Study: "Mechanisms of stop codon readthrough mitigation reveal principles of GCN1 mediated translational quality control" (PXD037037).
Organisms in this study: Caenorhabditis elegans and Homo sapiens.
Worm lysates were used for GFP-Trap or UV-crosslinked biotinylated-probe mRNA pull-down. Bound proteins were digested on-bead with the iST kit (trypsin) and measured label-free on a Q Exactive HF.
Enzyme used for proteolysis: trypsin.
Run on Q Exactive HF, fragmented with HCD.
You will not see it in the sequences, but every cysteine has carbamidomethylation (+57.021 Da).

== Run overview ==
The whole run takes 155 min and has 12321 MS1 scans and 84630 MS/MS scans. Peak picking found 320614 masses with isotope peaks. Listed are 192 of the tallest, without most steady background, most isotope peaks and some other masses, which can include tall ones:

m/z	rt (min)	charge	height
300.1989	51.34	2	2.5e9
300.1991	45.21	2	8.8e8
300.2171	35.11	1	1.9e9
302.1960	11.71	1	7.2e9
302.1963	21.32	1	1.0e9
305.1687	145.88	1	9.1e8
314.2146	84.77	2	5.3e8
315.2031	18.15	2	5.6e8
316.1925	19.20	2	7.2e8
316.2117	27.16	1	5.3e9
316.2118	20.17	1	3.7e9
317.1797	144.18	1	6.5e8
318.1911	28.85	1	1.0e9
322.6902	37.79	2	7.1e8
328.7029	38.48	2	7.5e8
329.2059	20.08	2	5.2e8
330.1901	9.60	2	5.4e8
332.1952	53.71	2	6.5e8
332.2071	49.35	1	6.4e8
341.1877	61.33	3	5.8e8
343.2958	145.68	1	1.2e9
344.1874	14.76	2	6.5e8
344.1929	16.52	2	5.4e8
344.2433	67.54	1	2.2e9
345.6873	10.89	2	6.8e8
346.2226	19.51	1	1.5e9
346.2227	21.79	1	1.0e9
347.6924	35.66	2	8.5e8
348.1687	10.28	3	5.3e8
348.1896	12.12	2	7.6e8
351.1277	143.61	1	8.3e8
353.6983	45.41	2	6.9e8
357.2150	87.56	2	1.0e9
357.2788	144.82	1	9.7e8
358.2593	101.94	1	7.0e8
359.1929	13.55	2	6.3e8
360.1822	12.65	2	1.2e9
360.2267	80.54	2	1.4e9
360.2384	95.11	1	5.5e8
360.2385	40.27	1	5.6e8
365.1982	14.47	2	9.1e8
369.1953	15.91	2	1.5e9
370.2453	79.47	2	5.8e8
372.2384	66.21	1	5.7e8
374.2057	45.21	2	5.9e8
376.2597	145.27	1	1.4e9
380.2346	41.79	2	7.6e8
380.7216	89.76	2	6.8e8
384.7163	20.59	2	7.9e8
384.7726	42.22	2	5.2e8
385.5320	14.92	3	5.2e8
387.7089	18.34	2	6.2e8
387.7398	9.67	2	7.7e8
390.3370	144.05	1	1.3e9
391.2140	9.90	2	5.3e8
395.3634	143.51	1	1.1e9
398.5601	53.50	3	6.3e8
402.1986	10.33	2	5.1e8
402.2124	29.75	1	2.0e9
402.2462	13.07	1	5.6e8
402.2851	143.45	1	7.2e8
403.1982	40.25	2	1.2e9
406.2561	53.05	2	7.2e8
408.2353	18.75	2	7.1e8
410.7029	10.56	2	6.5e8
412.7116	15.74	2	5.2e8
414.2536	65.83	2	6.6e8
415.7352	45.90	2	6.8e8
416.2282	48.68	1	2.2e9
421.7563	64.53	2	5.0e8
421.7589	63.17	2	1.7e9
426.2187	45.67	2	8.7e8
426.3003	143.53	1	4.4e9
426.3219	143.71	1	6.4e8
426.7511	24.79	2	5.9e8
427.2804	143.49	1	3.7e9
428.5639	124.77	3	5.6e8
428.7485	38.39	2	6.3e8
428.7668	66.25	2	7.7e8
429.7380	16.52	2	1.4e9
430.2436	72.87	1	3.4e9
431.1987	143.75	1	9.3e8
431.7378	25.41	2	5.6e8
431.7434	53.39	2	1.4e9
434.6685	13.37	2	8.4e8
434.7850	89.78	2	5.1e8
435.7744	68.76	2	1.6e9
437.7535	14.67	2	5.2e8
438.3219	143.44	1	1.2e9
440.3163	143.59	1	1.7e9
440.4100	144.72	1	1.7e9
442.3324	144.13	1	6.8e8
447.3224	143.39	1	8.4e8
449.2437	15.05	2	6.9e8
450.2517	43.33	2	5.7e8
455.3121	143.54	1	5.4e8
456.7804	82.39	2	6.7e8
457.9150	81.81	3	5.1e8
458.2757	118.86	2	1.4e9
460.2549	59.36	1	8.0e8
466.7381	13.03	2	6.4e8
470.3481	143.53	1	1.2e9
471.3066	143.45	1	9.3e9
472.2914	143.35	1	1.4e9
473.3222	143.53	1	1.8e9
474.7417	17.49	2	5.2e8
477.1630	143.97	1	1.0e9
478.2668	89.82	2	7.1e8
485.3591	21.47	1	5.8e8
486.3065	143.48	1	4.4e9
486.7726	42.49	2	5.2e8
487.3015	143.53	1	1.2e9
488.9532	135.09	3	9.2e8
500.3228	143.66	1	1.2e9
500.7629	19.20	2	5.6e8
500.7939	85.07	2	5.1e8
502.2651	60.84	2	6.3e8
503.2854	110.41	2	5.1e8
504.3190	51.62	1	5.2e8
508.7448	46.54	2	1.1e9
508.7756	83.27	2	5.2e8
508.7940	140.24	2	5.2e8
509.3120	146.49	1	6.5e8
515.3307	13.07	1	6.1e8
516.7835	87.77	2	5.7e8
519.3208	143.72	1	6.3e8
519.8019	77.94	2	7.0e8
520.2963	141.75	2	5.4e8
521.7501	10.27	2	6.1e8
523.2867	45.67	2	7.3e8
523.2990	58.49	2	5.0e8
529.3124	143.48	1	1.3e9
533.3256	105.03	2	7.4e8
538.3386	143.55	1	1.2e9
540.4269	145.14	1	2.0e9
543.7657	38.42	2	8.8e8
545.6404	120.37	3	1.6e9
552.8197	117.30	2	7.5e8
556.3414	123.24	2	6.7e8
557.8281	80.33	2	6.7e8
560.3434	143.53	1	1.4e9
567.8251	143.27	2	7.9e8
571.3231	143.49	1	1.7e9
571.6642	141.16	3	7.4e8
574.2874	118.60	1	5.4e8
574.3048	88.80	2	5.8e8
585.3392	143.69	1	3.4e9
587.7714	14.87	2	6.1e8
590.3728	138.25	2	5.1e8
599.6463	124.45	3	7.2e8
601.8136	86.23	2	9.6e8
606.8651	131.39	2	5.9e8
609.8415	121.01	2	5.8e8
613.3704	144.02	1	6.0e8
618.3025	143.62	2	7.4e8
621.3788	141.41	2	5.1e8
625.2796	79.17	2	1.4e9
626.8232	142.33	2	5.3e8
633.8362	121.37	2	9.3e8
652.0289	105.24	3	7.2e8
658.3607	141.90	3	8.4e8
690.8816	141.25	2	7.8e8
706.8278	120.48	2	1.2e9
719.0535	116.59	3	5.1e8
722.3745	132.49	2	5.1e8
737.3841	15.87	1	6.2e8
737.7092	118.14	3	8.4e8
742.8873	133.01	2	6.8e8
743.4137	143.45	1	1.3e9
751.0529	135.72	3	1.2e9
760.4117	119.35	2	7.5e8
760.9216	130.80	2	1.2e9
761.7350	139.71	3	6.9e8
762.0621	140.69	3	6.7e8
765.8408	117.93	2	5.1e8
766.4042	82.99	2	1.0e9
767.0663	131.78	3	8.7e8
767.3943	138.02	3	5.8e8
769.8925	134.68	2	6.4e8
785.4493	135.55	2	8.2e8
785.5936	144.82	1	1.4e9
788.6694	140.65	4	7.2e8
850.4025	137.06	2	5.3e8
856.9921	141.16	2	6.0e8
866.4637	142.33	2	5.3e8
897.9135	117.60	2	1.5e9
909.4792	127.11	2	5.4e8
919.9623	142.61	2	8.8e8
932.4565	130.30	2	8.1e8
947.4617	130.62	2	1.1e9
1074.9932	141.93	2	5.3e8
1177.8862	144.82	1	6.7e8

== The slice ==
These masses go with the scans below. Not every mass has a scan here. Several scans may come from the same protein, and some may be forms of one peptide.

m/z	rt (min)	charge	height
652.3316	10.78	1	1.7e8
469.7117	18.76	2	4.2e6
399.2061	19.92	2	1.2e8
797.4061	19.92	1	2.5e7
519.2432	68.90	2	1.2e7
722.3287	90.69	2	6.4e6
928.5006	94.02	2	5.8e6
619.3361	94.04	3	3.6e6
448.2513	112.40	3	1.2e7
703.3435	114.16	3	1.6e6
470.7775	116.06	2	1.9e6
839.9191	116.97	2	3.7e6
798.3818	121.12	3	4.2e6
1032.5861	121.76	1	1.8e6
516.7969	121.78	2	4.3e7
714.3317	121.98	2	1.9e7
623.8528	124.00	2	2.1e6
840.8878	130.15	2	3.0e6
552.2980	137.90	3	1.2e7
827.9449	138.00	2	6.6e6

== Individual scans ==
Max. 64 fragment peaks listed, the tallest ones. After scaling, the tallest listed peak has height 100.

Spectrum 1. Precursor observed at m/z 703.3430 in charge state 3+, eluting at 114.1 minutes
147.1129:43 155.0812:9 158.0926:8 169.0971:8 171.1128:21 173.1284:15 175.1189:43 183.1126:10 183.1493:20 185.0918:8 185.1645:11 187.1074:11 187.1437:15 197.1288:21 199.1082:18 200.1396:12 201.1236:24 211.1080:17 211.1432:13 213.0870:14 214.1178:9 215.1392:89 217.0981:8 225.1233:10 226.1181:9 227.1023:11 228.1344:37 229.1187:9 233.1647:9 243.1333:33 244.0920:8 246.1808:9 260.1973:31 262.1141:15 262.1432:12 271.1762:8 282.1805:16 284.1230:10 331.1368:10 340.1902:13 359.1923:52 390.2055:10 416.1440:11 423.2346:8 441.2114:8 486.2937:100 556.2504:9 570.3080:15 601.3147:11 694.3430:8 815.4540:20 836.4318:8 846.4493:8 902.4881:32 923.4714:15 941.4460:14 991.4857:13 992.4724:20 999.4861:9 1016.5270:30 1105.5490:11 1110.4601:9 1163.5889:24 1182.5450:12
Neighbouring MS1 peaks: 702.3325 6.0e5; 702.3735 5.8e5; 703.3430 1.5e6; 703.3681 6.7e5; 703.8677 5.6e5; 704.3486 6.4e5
What each peak is: 147.1129 y1, 197.1288 y3^2+, 200.1396 a2, 211.1080 b2-NH3, 228.1344 b2, 246.1808 y2, 836.4318 y7, 923.4714 y8, 1182.5450 y11
ID: VQYDIIGHSGDSPCVSFVK
Confidence in the match: 0.90
From: VWFA domain-containing protein (vwa-8, Q19346)
Another precursor seems to contribute: EIFNSITDPELK (2+, m/z 703.37): 243.1333 b2, 260.1973 y2, 390.2055 b3, 486.2937 y4, 815.4540 y7, 902.4881 y8, 1016.5270 y9, 1163.5889 y10

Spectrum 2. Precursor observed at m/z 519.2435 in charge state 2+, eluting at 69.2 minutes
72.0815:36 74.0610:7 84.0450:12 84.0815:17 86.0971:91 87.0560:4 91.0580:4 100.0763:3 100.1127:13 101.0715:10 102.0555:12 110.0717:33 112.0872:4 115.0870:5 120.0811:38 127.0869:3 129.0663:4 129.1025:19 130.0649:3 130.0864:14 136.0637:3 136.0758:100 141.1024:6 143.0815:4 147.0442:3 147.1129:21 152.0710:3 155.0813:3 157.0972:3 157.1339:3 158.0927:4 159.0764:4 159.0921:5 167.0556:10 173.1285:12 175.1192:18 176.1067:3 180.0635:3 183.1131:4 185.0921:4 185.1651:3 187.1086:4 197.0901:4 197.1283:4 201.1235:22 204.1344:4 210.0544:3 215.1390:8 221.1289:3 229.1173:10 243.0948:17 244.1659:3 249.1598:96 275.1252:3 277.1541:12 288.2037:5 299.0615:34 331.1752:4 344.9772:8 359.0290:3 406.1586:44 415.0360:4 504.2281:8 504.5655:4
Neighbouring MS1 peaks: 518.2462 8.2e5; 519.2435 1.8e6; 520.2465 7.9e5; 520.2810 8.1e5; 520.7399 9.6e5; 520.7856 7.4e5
What each peak is: no ion series assigned
ID: none found

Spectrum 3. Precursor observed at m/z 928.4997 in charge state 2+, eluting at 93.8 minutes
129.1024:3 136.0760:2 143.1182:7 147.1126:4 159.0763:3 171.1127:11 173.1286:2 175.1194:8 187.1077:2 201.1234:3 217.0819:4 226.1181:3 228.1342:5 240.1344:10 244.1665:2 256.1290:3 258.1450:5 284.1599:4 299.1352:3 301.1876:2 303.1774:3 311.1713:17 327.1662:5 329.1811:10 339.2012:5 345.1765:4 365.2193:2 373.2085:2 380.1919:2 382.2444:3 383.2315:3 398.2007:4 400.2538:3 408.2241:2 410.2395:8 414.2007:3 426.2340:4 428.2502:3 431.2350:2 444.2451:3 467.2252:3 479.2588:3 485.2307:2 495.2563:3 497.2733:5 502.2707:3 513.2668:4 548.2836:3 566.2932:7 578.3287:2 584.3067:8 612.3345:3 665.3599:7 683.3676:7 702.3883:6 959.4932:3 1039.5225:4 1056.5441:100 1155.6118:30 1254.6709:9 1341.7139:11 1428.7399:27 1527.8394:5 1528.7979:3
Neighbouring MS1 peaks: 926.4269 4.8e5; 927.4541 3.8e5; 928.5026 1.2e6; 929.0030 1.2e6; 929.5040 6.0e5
What each peak is: 143.1182 a2, 159.0763 internal GT, 171.1127 b2, 173.1286 internal TV-CO, 175.1194 y1, 187.1077 internal VS, 201.1234 internal TV, 217.0819 internal ES, 226.1181 internal PQ, 228.1342 b3, 240.1344 internal VGT-H2O, 258.1450 internal VGT, 301.1876 a4, 303.1774 y2, 311.1713 b4-H2O, 329.1811 b4, 345.1765 internal GTVS, 373.2085 internal VSSV, 383.2315 internal SVVP, 400.2538 a5, 410.2395 b5-H2O, 428.2502 b5, 431.2350 y3, 497.2733 b6-H2O, 502.2707 y4, 584.3067 b7-H2O, 683.3676 b8-H2O, 702.3883 y6, 959.4932 y8, 1039.5225 y9-NH3, 1056.5441 y9, 1155.6118 y10, 1254.6709 y11, 1341.7139 y12, 1428.7399 y13
ID: AVGTVSSVVPQESLAQQR
Confidence in the match: 0.99
From: GTP-binding protein cgp-1 (cgp-1, Q18905)

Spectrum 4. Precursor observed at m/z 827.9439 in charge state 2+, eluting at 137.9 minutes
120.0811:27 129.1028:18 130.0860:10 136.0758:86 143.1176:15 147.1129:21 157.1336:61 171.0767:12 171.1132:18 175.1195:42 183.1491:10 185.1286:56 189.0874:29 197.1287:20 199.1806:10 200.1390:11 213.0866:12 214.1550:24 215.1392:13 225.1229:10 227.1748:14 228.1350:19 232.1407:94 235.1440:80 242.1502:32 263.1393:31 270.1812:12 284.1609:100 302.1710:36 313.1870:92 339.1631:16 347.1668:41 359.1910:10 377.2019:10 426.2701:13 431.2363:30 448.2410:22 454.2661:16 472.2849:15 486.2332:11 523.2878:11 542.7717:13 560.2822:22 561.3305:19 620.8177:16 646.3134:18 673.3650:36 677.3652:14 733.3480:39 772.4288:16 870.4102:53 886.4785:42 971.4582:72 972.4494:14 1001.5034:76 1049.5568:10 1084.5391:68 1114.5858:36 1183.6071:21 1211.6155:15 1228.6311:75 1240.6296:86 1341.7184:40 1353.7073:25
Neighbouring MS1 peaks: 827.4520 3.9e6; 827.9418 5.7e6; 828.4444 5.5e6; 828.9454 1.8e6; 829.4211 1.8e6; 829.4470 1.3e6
What each peak is: 143.1176 internal LG-CO, 157.1336 internal AL-CO, 171.0767 b2-H2O, 171.1132 internal LG, 175.1195 y1, 185.1286 internal AL, 189.0874 b2, 197.1287 internal TL-H2O, 199.1806 internal LL-CO, 215.1392 internal TL, 227.1748 internal LL, 232.1407 y2, 270.1812 internal LGV, 284.1609 b3-H2O, 302.1710 b3, 347.1668 y3, 454.2661 b5-H2O, 472.2849 b5, 486.2332 y9^2+, 542.7717 y10^2+, 620.8177 y12^2+, 646.3134 y6, 677.3652 y13^2+, 733.3480 y7, 870.4102 y8, 971.4582 y9, 1084.5391 y10, 1183.6071 y11, 1240.6296 y12, 1353.7073 y13
ID: STLLGVLTHSALDDGR
Confidence in the match: 0.99
From: GTP-binding protein cgp-1 (cgp-1, Q18905)

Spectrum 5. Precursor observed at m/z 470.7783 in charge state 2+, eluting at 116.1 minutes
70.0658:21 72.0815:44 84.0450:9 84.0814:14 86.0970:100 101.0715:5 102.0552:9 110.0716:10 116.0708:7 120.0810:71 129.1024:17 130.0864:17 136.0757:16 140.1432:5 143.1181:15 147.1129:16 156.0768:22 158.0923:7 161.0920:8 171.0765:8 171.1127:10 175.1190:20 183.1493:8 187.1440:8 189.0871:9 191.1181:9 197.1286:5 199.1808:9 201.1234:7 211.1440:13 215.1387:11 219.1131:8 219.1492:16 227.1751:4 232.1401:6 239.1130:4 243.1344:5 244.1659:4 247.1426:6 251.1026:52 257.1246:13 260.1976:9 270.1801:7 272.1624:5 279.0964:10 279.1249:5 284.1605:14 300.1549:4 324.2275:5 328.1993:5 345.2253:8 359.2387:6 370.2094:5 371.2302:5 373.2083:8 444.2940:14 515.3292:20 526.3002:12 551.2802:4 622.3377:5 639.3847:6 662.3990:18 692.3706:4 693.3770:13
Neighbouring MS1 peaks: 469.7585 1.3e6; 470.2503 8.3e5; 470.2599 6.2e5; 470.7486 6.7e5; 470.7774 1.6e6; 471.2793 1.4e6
Compared with scan 4, this peptide measures about 714.33 Da lighter. Recurring here: scan 4's b2. Moved by the same mass: scan 4's y8 to 156.0768 (y1 here), y9 to 257.1246 (y2 here), y10 to 370.2094 (y3 here), y12 to 526.3002 (y5 here), y13 to 639.3847 (y6 here).
What each peak is: 72.0815 imm(V), 86.0970 imm(L/I), 110.0716 imm(H), 156.0768 y1, 161.0920 a2, 171.0765 b2-H2O, 189.0871 b2, 239.1130 y2-H2O, 257.1246 y2, 270.1801 internal LGV, 284.1605 b3-H2O, 370.2094 y3, 371.2302 internal GVLT, 526.3002 y5, 639.3847 y6
ID: STLLGVLTH
Confidence in the match: 0.90
From: GTP-binding protein cgp-1 (cgp-1, Q18905) (or a close relative)

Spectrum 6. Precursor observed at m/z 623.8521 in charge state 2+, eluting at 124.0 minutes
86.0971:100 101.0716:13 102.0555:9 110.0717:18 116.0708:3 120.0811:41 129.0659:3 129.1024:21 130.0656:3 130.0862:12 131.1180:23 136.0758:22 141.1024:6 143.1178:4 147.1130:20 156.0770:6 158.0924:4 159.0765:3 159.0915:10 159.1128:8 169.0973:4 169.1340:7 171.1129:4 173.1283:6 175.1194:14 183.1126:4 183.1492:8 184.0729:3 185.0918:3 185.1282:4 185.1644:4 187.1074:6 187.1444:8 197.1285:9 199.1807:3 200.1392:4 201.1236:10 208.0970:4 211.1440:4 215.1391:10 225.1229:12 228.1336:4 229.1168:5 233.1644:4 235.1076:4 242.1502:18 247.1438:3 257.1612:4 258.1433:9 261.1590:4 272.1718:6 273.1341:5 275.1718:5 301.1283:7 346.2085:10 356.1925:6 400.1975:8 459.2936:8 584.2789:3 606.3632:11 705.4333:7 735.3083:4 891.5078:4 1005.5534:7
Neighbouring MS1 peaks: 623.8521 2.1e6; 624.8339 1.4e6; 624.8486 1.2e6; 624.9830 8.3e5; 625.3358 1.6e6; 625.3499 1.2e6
What each peak is: 86.0971 imm(L/I), 101.0716 imm(Q), 120.0811 imm(F), 129.1024 y1-H2O, 130.0862 y1-NH3, 147.1130 y1, 159.0915 imm(W), 185.1282 internal LA, 225.1229 b2-NH3, 233.1644 internal FL-CO, 242.1502 b2, 247.1438 internal VF, 257.1612 y2-H2O, 258.1433 y2-NH3, 261.1590 internal FL, 273.1341 internal NW-CO, 275.1718 y2, 301.1283 internal NW, 346.2085 y3, 356.1925 b3, 400.1975 internal NWV, 459.2936 y4, 606.3632 y5, 705.4333 y6, 891.5078 y7, 1005.5534 y8
ID: LQNWVFLAQK
Confidence in the match: 0.99
From: Integrator complex subunit 5 (ints-5, Q9U267)

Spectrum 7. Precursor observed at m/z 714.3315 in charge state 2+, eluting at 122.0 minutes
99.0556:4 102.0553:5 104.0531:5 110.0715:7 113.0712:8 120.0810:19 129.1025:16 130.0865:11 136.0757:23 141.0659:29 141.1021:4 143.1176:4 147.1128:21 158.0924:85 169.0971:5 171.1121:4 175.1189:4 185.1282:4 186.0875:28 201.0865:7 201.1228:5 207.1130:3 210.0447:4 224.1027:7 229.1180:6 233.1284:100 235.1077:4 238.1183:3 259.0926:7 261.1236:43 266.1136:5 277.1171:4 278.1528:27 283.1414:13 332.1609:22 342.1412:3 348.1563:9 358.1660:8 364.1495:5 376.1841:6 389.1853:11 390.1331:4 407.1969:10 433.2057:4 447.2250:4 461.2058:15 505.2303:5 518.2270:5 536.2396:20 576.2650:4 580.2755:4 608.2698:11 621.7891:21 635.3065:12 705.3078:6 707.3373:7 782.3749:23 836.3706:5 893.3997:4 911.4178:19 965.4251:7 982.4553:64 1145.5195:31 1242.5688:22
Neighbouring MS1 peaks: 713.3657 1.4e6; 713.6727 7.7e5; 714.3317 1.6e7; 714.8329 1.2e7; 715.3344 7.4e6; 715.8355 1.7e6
What each peak is: 102.0553 imm(E), 104.0531 imm(M), 120.0810 imm(F), 129.1025 y1-H2O, 130.0865 y1-NH3, 136.0757 imm(Y), 141.1021 internal AP-CO, 147.1128 y1, 158.0924 a2, 169.0971 internal AP, 186.0875 b2, 201.0865 internal AE, 201.1228 internal VE-CO, 207.1130 internal YA-CO, 229.1180 internal VE, 235.1077 internal YA, 259.0926 internal EE, 261.1236 y2-NH3, 266.1136 b3-NH3, 277.1171 internal EF, 278.1528 y2, 283.1414 b3, 332.1609 internal APY, 348.1563 internal AEF, 364.1495 internal YAE, 376.1841 internal EFV, 389.1853 y3-H2O, 390.1331 internal EEM, 407.1969 y3, 447.2250 internal AEFV, 461.2058 internal PYAE, 505.2303 internal EFVE, 518.2270 y4-H2O, 536.2396 y4, 608.2698 internal PYAEF, 621.7891 y10^2+, 635.3065 y5, 707.3373 internal PYAEFV, 782.3749 y6, 893.3997 y7-H2O, 911.4178 y7, 965.4251 y8-NH3, 982.4553 y8, 1145.5195 y9, 1242.5688 y10
ID: NAPYAEFVEEMK
Confidence in the match: 0.99
From: Actin-depolymerizing factor 2, isoform c (unc-60, Q07749)

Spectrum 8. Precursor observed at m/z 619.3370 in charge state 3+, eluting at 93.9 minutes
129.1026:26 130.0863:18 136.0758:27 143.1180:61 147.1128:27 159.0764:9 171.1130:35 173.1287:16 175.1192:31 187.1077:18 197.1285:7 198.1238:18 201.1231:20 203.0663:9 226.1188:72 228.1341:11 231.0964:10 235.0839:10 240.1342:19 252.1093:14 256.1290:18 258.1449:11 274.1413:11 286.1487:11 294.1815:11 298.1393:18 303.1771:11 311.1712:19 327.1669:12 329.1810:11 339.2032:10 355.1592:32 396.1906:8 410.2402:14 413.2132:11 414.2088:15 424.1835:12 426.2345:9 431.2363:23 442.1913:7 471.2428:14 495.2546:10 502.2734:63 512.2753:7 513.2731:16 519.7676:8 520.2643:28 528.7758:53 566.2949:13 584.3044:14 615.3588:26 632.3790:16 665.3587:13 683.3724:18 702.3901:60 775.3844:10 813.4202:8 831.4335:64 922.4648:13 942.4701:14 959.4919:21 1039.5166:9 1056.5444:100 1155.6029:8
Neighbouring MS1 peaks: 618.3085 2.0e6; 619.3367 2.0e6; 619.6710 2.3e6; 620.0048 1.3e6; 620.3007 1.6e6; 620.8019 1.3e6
The same neutral mass as scan 3, in a different charge state and at about the same time. Recurring here: that scan's y1, y2, y3, y4, y6, y8, y9 and y10.
What each peak is: 143.1180 a2, 159.0764 internal GT, 171.1130 b2, 173.1287 internal TV-CO, 175.1192 y1, 187.1077 internal VS, 197.1285 internal VP, 198.1238 internal PQ-CO, 201.1231 internal TV, 226.1188 internal PQ, 228.1341 b3, 240.1342 internal VGT-H2O, 256.1290 internal VSS-H2O, 258.1449 internal VGT, 274.1413 internal VSS, 286.1487 y2-NH3, 303.1771 y2, 311.1712 b4-H2O, 329.1810 b4, 355.1592 internal PQE, 410.2402 b5-H2O, 414.2088 y3-NH3, 431.2363 y3, 442.1913 internal PQES, 471.2428 y8-H2O^2+, 502.2734 y4, 519.7676 y9-H2O^2+, 520.2643 y9-NH3^2+, 528.7758 y9^2+, 584.3044 b7-H2O, 615.3588 y5, 683.3724 b8-H2O, 702.3901 y6, 813.4202 y7-H2O, 831.4335 y7, 942.4701 y8-NH3, 959.4919 y8, 1039.5166 y9-NH3, 1056.5444 y9, 1155.6029 y10
ID: AVGTVSSVVPQESLAQQR
Confidence in the match: 0.99
From: GTP-binding protein cgp-1 (cgp-1, Q18905)

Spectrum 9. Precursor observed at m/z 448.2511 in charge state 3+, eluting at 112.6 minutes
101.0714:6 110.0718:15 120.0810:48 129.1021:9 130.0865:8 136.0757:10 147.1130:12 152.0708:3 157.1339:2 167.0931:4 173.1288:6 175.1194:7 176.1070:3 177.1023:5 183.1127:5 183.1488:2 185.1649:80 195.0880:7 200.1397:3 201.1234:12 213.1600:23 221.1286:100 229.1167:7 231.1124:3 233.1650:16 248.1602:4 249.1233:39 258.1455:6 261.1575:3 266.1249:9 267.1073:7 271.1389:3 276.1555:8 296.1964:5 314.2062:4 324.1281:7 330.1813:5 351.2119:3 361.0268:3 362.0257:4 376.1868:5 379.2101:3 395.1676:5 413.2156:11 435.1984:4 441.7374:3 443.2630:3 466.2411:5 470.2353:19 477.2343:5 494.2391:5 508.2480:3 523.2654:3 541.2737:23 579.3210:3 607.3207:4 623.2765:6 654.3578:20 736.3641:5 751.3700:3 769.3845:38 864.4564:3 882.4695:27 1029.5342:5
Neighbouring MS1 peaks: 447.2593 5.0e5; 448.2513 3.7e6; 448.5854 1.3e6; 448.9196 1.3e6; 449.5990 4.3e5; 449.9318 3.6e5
What each peak is: 110.0718 imm(H), 120.0810 imm(F), 129.1021 y1-H2O, 130.0865 y1-NH3, 147.1130 y1, 167.0931 internal GH-CO, 185.1649 a2, 195.0880 internal GH, 201.1234 internal ID-CO, 213.1600 b2, 221.1286 internal TF-CO, 229.1167 internal ID, 231.1124 internal TF-H2O, 233.1650 internal FI-CO, 249.1233 internal TF, 258.1455 y2-H2O, 261.1575 internal FI, 266.1249 internal AGH, 267.1073 internal HE, 271.1389 y5^2+, 276.1555 y2, 296.1964 b3-H2O, 314.2062 b3, 324.1281 internal GHE, 376.1868 y7-H2O^2+, 379.2101 internal LAGH, 395.1676 internal AGHE, 413.2156 y3, 441.7374 y8^2+, 443.2630 b4-H2O, 470.2353 y4, 477.2343 internal TFID, 523.2654 y5-H2O, 541.2737 y5, 654.3578 y6, 751.3700 y7-H2O, 769.3845 y7, 864.4564 y8-H2O, 882.4695 y8, 1029.5342 y9
ID: VITFIDLAGHEK
Confidence in the match: 0.80
Other possibilities: LVTFIDLAGHEK, probability 0.10
The fragments do not clearly separate these candidates.

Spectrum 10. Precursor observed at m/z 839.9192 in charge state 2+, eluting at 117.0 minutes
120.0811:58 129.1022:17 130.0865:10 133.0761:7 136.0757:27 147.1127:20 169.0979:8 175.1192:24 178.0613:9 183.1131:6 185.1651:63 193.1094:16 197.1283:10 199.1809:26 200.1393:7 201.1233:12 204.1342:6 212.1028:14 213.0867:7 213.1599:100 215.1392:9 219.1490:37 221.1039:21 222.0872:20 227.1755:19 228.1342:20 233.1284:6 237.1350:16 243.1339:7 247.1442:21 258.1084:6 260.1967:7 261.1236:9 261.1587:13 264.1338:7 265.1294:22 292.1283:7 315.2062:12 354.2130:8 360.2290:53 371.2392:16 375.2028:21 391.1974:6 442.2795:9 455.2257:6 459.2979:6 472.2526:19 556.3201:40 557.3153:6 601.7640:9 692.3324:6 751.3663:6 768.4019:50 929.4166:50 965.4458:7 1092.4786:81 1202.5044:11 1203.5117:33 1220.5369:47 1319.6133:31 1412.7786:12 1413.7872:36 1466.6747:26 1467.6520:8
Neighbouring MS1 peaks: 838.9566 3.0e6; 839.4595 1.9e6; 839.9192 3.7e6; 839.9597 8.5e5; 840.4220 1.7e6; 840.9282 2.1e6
What each peak is: 120.0811 imm(F), 136.0757 imm(Y), 169.0979 internal AP, 175.1192 y1, 185.1651 a2, 197.1283 internal PV, 200.1393 internal VQ-CO, 213.0867 internal PD, 213.1599 b2, 219.1490 internal FV-CO, 228.1342 internal VQ, 247.1442 internal FV, 261.1587 internal IF, 264.1338 internal QY-CO, 292.1283 internal QY, 354.2130 y3-NH3, 360.2290 b3, 371.2392 y3, 375.2028 internal FVQ, 391.1974 internal VQY, 442.2795 y4, 459.2979 b4, 601.7640 y10-H2O^2+, 929.4166 y8, 1092.4786 y9, 1203.5117 y10-NH3, 1220.5369 y10, 1319.6133 y11, 1466.6747 y12
ID: VIFVQYCPDN(deam)APVR
Confidence in the match: 0.55
Other possibilities: none of these, probability 0.45
From: Actin-depolymerizing factor 2, isoform c (unc-60, Q07749), if the peptide is right

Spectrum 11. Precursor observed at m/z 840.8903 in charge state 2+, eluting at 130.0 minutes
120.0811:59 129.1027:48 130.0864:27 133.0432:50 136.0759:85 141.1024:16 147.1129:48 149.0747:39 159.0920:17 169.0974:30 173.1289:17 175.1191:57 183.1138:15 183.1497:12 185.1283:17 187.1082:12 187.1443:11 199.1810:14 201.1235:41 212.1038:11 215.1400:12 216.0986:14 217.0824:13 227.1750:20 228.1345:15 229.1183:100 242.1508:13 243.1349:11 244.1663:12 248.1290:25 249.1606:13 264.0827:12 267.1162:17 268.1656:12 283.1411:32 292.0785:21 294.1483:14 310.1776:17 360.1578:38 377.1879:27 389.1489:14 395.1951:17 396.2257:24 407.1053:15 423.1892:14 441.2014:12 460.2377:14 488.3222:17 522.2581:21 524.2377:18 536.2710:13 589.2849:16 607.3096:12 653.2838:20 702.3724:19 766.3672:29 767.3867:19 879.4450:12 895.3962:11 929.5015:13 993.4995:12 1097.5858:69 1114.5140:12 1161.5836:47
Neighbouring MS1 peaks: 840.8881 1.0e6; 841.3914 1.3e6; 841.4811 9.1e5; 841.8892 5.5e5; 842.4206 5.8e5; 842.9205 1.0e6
What each peak is: 129.1027 y1-H2O, 130.0864 y1-NH3, 133.0432 imm(C(cam)), 147.1129 y1, 201.1235 a2, 229.1183 b2, 283.1411 internal PAN, 294.1483 y2, 360.1578 b3, 377.1879 y3-H2O, 395.1951 y3, 396.2257 internal PANI, 407.1053 internal DMC, 460.2377 y4-CH4SO, 524.2377 y4, 589.2849 y5-CH4SO, 653.2838 y5, 702.3724 y6-CH4SO, 766.3672 y6, 879.4450 y7, 993.4995 y8, 1097.5858 y10-CH4SO, 1161.5836 y10
ID: IDMCPANILEETM(ox)K
Confidence in the match: 0.99
From: GTP-binding protein cgp-1 (cgp-1, Q18905)

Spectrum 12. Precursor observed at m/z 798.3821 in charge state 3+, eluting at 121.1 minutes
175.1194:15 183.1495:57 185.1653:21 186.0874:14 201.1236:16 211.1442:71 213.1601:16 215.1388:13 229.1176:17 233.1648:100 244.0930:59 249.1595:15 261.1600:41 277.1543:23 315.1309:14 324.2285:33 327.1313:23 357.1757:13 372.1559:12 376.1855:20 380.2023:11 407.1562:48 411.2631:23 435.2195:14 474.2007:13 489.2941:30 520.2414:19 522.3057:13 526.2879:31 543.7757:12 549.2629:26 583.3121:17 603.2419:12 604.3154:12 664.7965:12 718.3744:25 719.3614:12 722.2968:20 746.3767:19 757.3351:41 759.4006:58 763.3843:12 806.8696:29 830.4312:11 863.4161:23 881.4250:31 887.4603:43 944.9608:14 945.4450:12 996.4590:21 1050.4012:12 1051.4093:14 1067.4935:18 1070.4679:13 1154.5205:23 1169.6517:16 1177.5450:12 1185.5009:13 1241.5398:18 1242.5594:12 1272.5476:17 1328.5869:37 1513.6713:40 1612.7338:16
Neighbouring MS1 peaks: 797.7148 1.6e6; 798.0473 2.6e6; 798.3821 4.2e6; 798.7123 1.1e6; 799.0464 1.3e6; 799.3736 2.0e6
What each peak is: 372.1559 b3-NH3, 380.2023 y7^2+, 435.2195 y4, 549.2629 y5, 759.4006 y7, 830.4312 y8, 887.4603 y9, 1050.4012 b9, 1051.4093 b9 isotope
ID: QLM(ox)EGEGECLVELGAPINSNSK via the M+2 peak
Confidence in the match: 0.90
From: GTP-binding protein cgp-1 (cgp-1, Q18905)

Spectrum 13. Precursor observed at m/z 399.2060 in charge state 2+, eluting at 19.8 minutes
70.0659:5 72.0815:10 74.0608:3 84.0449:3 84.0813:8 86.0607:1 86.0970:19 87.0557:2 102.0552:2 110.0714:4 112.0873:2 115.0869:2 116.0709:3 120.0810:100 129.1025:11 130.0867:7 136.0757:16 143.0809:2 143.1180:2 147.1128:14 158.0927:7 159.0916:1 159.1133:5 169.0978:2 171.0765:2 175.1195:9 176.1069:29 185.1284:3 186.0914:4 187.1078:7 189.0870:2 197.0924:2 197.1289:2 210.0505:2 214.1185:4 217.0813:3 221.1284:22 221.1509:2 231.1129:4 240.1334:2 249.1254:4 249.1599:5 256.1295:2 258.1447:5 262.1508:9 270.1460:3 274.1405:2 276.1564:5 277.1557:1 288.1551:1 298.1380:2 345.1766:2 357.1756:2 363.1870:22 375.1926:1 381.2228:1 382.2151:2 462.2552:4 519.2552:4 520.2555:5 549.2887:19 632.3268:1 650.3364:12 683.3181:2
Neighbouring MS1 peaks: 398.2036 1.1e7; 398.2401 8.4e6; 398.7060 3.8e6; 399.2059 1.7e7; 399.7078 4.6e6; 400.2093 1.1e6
What each peak is: 72.0815 imm(V), 74.0608 imm(T), 84.0449 imm(E-H2O), 84.0813 imm(K-NH3), 102.0552 imm(E), 120.0810 imm(F), 129.1025 y1-H2O, 130.0867 y1-NH3, 147.1128 y1, 159.1133 internal SV-CO, 169.0978 internal SV-H2O, 171.0765 internal TS-H2O, 187.1078 internal SV, 189.0870 internal TS, 217.0813 internal SE, 221.1284 a2, 231.1129 b2-H2O, 249.1254 b2, 256.1295 internal SVS-H2O, 258.1447 y2-H2O, 270.1460 internal TSV-H2O, 274.1405 internal SVS, 276.1564 y2, 288.1551 internal TSV, 345.1766 y3-H2O, 363.1870 y3, 462.2552 y4, 549.2887 y5, 632.3268 y6-H2O, 650.3364 y6
ID: FTSVSEK
Confidence in the match: 0.99
From: Cytochrome c oxidase polypeptide VIIc (CELE_F29B9.11, Q9GYI1)

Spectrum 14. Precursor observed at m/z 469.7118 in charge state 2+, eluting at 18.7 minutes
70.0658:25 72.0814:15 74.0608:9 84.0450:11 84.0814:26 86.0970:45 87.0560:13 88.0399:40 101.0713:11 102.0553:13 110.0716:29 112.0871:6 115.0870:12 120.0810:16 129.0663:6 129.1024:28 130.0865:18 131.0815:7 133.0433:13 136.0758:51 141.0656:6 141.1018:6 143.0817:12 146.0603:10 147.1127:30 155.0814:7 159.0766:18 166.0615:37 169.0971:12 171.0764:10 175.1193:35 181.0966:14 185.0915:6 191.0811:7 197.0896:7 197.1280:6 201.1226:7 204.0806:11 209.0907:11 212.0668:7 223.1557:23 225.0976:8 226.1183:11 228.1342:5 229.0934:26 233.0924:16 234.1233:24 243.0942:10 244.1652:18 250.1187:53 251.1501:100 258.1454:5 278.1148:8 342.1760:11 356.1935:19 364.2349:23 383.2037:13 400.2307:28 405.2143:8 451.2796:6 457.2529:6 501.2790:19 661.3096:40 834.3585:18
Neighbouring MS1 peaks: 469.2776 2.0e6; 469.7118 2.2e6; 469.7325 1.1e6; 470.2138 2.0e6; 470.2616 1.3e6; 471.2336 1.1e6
What each peak is: 70.0658 imm(P), 74.0608 imm(T), 84.0450 imm(Q-NH3), 87.0560 a1, 101.0713 imm(Q), 112.0871 imm(R-NH3), 133.0433 imm(C(cam)), 136.0758 imm(Y), 175.1193 y1, 250.1187 a2, 278.1148 b2, 383.2037 y3-NH3, 400.2307 y3, 501.2790 y4, 661.3096 y5
ID: NYCTPQR
Confidence in the match: 0.98
From: NADH dehydrogenase [ubiquinone] 1 alpha subcomplex subunit 1 (ndua-1, Q9U3H4)

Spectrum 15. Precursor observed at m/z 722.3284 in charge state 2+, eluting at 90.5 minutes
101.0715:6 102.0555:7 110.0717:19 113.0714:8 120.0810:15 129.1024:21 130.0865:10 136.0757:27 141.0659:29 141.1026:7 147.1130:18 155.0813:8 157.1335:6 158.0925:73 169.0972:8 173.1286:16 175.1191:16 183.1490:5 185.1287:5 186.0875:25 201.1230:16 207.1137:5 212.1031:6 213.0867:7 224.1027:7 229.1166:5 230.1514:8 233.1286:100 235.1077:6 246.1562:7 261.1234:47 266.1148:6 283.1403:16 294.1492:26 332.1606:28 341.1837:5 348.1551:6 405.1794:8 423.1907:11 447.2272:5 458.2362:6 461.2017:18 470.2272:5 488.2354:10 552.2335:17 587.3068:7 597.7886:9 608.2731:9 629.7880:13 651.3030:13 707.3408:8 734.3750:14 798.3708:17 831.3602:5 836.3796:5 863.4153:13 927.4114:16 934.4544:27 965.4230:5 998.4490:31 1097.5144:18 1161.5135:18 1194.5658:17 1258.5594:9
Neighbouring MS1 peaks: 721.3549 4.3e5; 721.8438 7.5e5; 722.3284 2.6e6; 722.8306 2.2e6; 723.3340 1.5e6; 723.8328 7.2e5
Against scan 7, the neutral mass is about 15.99 Da heavier. Recurring here: that scan's b2, b3 and y1. Moved by the same mass: that scan's y2 to 294.1492, y3 to 423.1907, y4 to 552.2335, y5 to 651.3030, y6 to 798.3708.
What each peak is: 102.0555 imm(E), 120.0810 imm(F), 129.1024 y1-H2O, 130.0865 y1-NH3, 136.0757 imm(Y), 147.1130 y1, 158.0925 a2, 186.0875 b2, 230.1514 y2-CH4SO, 266.1148 b3-NH3, 283.1403 b3, 294.1492 y2, 332.1606 internal APY, 348.1551 internal AEF, 405.1794 y3-H2O, 423.1907 y3, 447.2272 internal AEFV, 461.2017 internal PYAE, 488.2354 y4-CH4SO, 552.2335 y4, 587.3068 y5-CH4SO, 597.7886 y10-CH4SO^2+, 608.2731 internal PYAEF, 629.7880 y10^2+, 651.3030 y5, 707.3408 internal PYAEFV, 734.3750 y6-CH4SO, 798.3708 y6, 863.4153 y7-CH4SO, 927.4114 y7, 934.4544 y8-CH4SO, 998.4490 y8, 1097.5144 y9-CH4SO, 1161.5135 y9, 1194.5658 y10-CH4SO, 1258.5594 y10
ID: NAPYAEFVEEM(ox)K
Confidence in the match: 0.99
From: Actin-depolymerizing factor 2, isoform c (unc-60, Q07749)

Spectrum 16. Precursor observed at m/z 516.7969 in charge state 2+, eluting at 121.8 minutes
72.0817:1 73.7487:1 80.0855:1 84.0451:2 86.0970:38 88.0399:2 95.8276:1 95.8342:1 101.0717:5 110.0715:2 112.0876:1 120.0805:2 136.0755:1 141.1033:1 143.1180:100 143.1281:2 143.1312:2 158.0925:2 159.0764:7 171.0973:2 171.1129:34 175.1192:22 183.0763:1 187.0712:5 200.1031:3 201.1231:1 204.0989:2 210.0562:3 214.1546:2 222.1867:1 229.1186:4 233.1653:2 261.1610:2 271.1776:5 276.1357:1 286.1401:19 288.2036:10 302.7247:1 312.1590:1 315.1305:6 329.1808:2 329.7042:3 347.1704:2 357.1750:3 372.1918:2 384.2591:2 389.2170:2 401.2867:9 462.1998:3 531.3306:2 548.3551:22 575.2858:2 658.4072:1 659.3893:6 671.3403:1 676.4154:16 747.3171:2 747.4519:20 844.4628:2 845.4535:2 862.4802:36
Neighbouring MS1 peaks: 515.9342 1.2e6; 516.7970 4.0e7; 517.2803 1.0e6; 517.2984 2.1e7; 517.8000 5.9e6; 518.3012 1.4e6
What each peak is: 84.0451 imm(Q-NH3), 86.0970 imm(L/I), 88.0399 imm(D), 101.0717 imm(Q), 112.0876 imm(R-NH3), 120.0805 imm(F), 143.1180 a2, 158.0925 y1-NH3, 159.0764 internal DA-CO, 171.1129 b2, 175.1192 y1, 187.0712 internal DA, 200.1031 internal AQ, 201.1231 internal LD-CO, 229.1186 internal LD, 233.1653 internal FL-CO, 261.1610 internal FL, 271.1776 y2-NH3, 276.1357 internal QF, 286.1401 b3, 288.2036 y2, 315.1305 internal DAQ, 329.1808 a4, 347.1704 internal AQF, 357.1750 b4, 384.2591 y3-NH3, 389.2170 internal QFL, 401.2867 y3, 462.1998 internal DAQF, 531.3306 y4-NH3, 548.3551 y4, 659.3893 y5-NH3, 676.4154 y5, 747.4519 y6, 844.4628 y7-H2O, 845.4535 y7-NH3, 862.4802 y7
ID: GLDAQFLLR
Confidence in the match: 0.99
From: GTP-binding protein cgp-1 (cgp-1, Q18905)

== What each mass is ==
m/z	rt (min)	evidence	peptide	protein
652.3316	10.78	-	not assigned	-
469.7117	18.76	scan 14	NYCTPQR	ndua-1
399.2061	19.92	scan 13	FTSVSEK	Cytochrome c oxidase polypeptide VIIc (Q9GYI1)
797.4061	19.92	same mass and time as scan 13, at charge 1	FTSVSEK	Cytochrome c oxidase polypeptide VIIc (Q9GYI1)
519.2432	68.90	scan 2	not assigned	-
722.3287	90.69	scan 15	NAPYAEFVEEM(ox)K	unc-60
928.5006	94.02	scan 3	AVGTVSSVVPQESLAQQR	cgp-1
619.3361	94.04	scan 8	AVGTVSSVVPQESLAQQR	cgp-1
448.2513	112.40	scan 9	VITFIDLAGHEK (uncertain)	-
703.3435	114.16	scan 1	VQYDIIGHSGDSPCVSFVK	vwa-8
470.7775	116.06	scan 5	STLLGVLTH	cgp-1 (or a close relative)
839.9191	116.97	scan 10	VIFVQYCPDN(deam)APVR (uncertain)	unc-60, if the peptide is right
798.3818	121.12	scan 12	QLM(ox)EGEGECLVELGAPINSNSK via the M+2 peak	cgp-1
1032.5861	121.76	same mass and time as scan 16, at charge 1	GLDAQFLLR	cgp-1
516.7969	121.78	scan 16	GLDAQFLLR	cgp-1
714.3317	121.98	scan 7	NAPYAEFVEEMK	unc-60
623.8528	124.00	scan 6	LQNWVFLAQK	ints-5
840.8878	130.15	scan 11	IDMCPANILEETM(ox)K	cgp-1
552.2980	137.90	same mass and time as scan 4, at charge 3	STLLGVLTHSALDDGR	cgp-1
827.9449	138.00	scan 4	STLLGVLTHSALDDGR	cgp-1

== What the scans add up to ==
- Scans 3, 4, 5, 8, 11, 12 and 16: 6 peptides of GTP-binding protein cgp-1 (cgp-1, Q18905). These scans cover residues 34-42, 58-79, 154-169, 290-303 and 544-561 of its 613 residues. 1 of the peptides could also come from a close relative.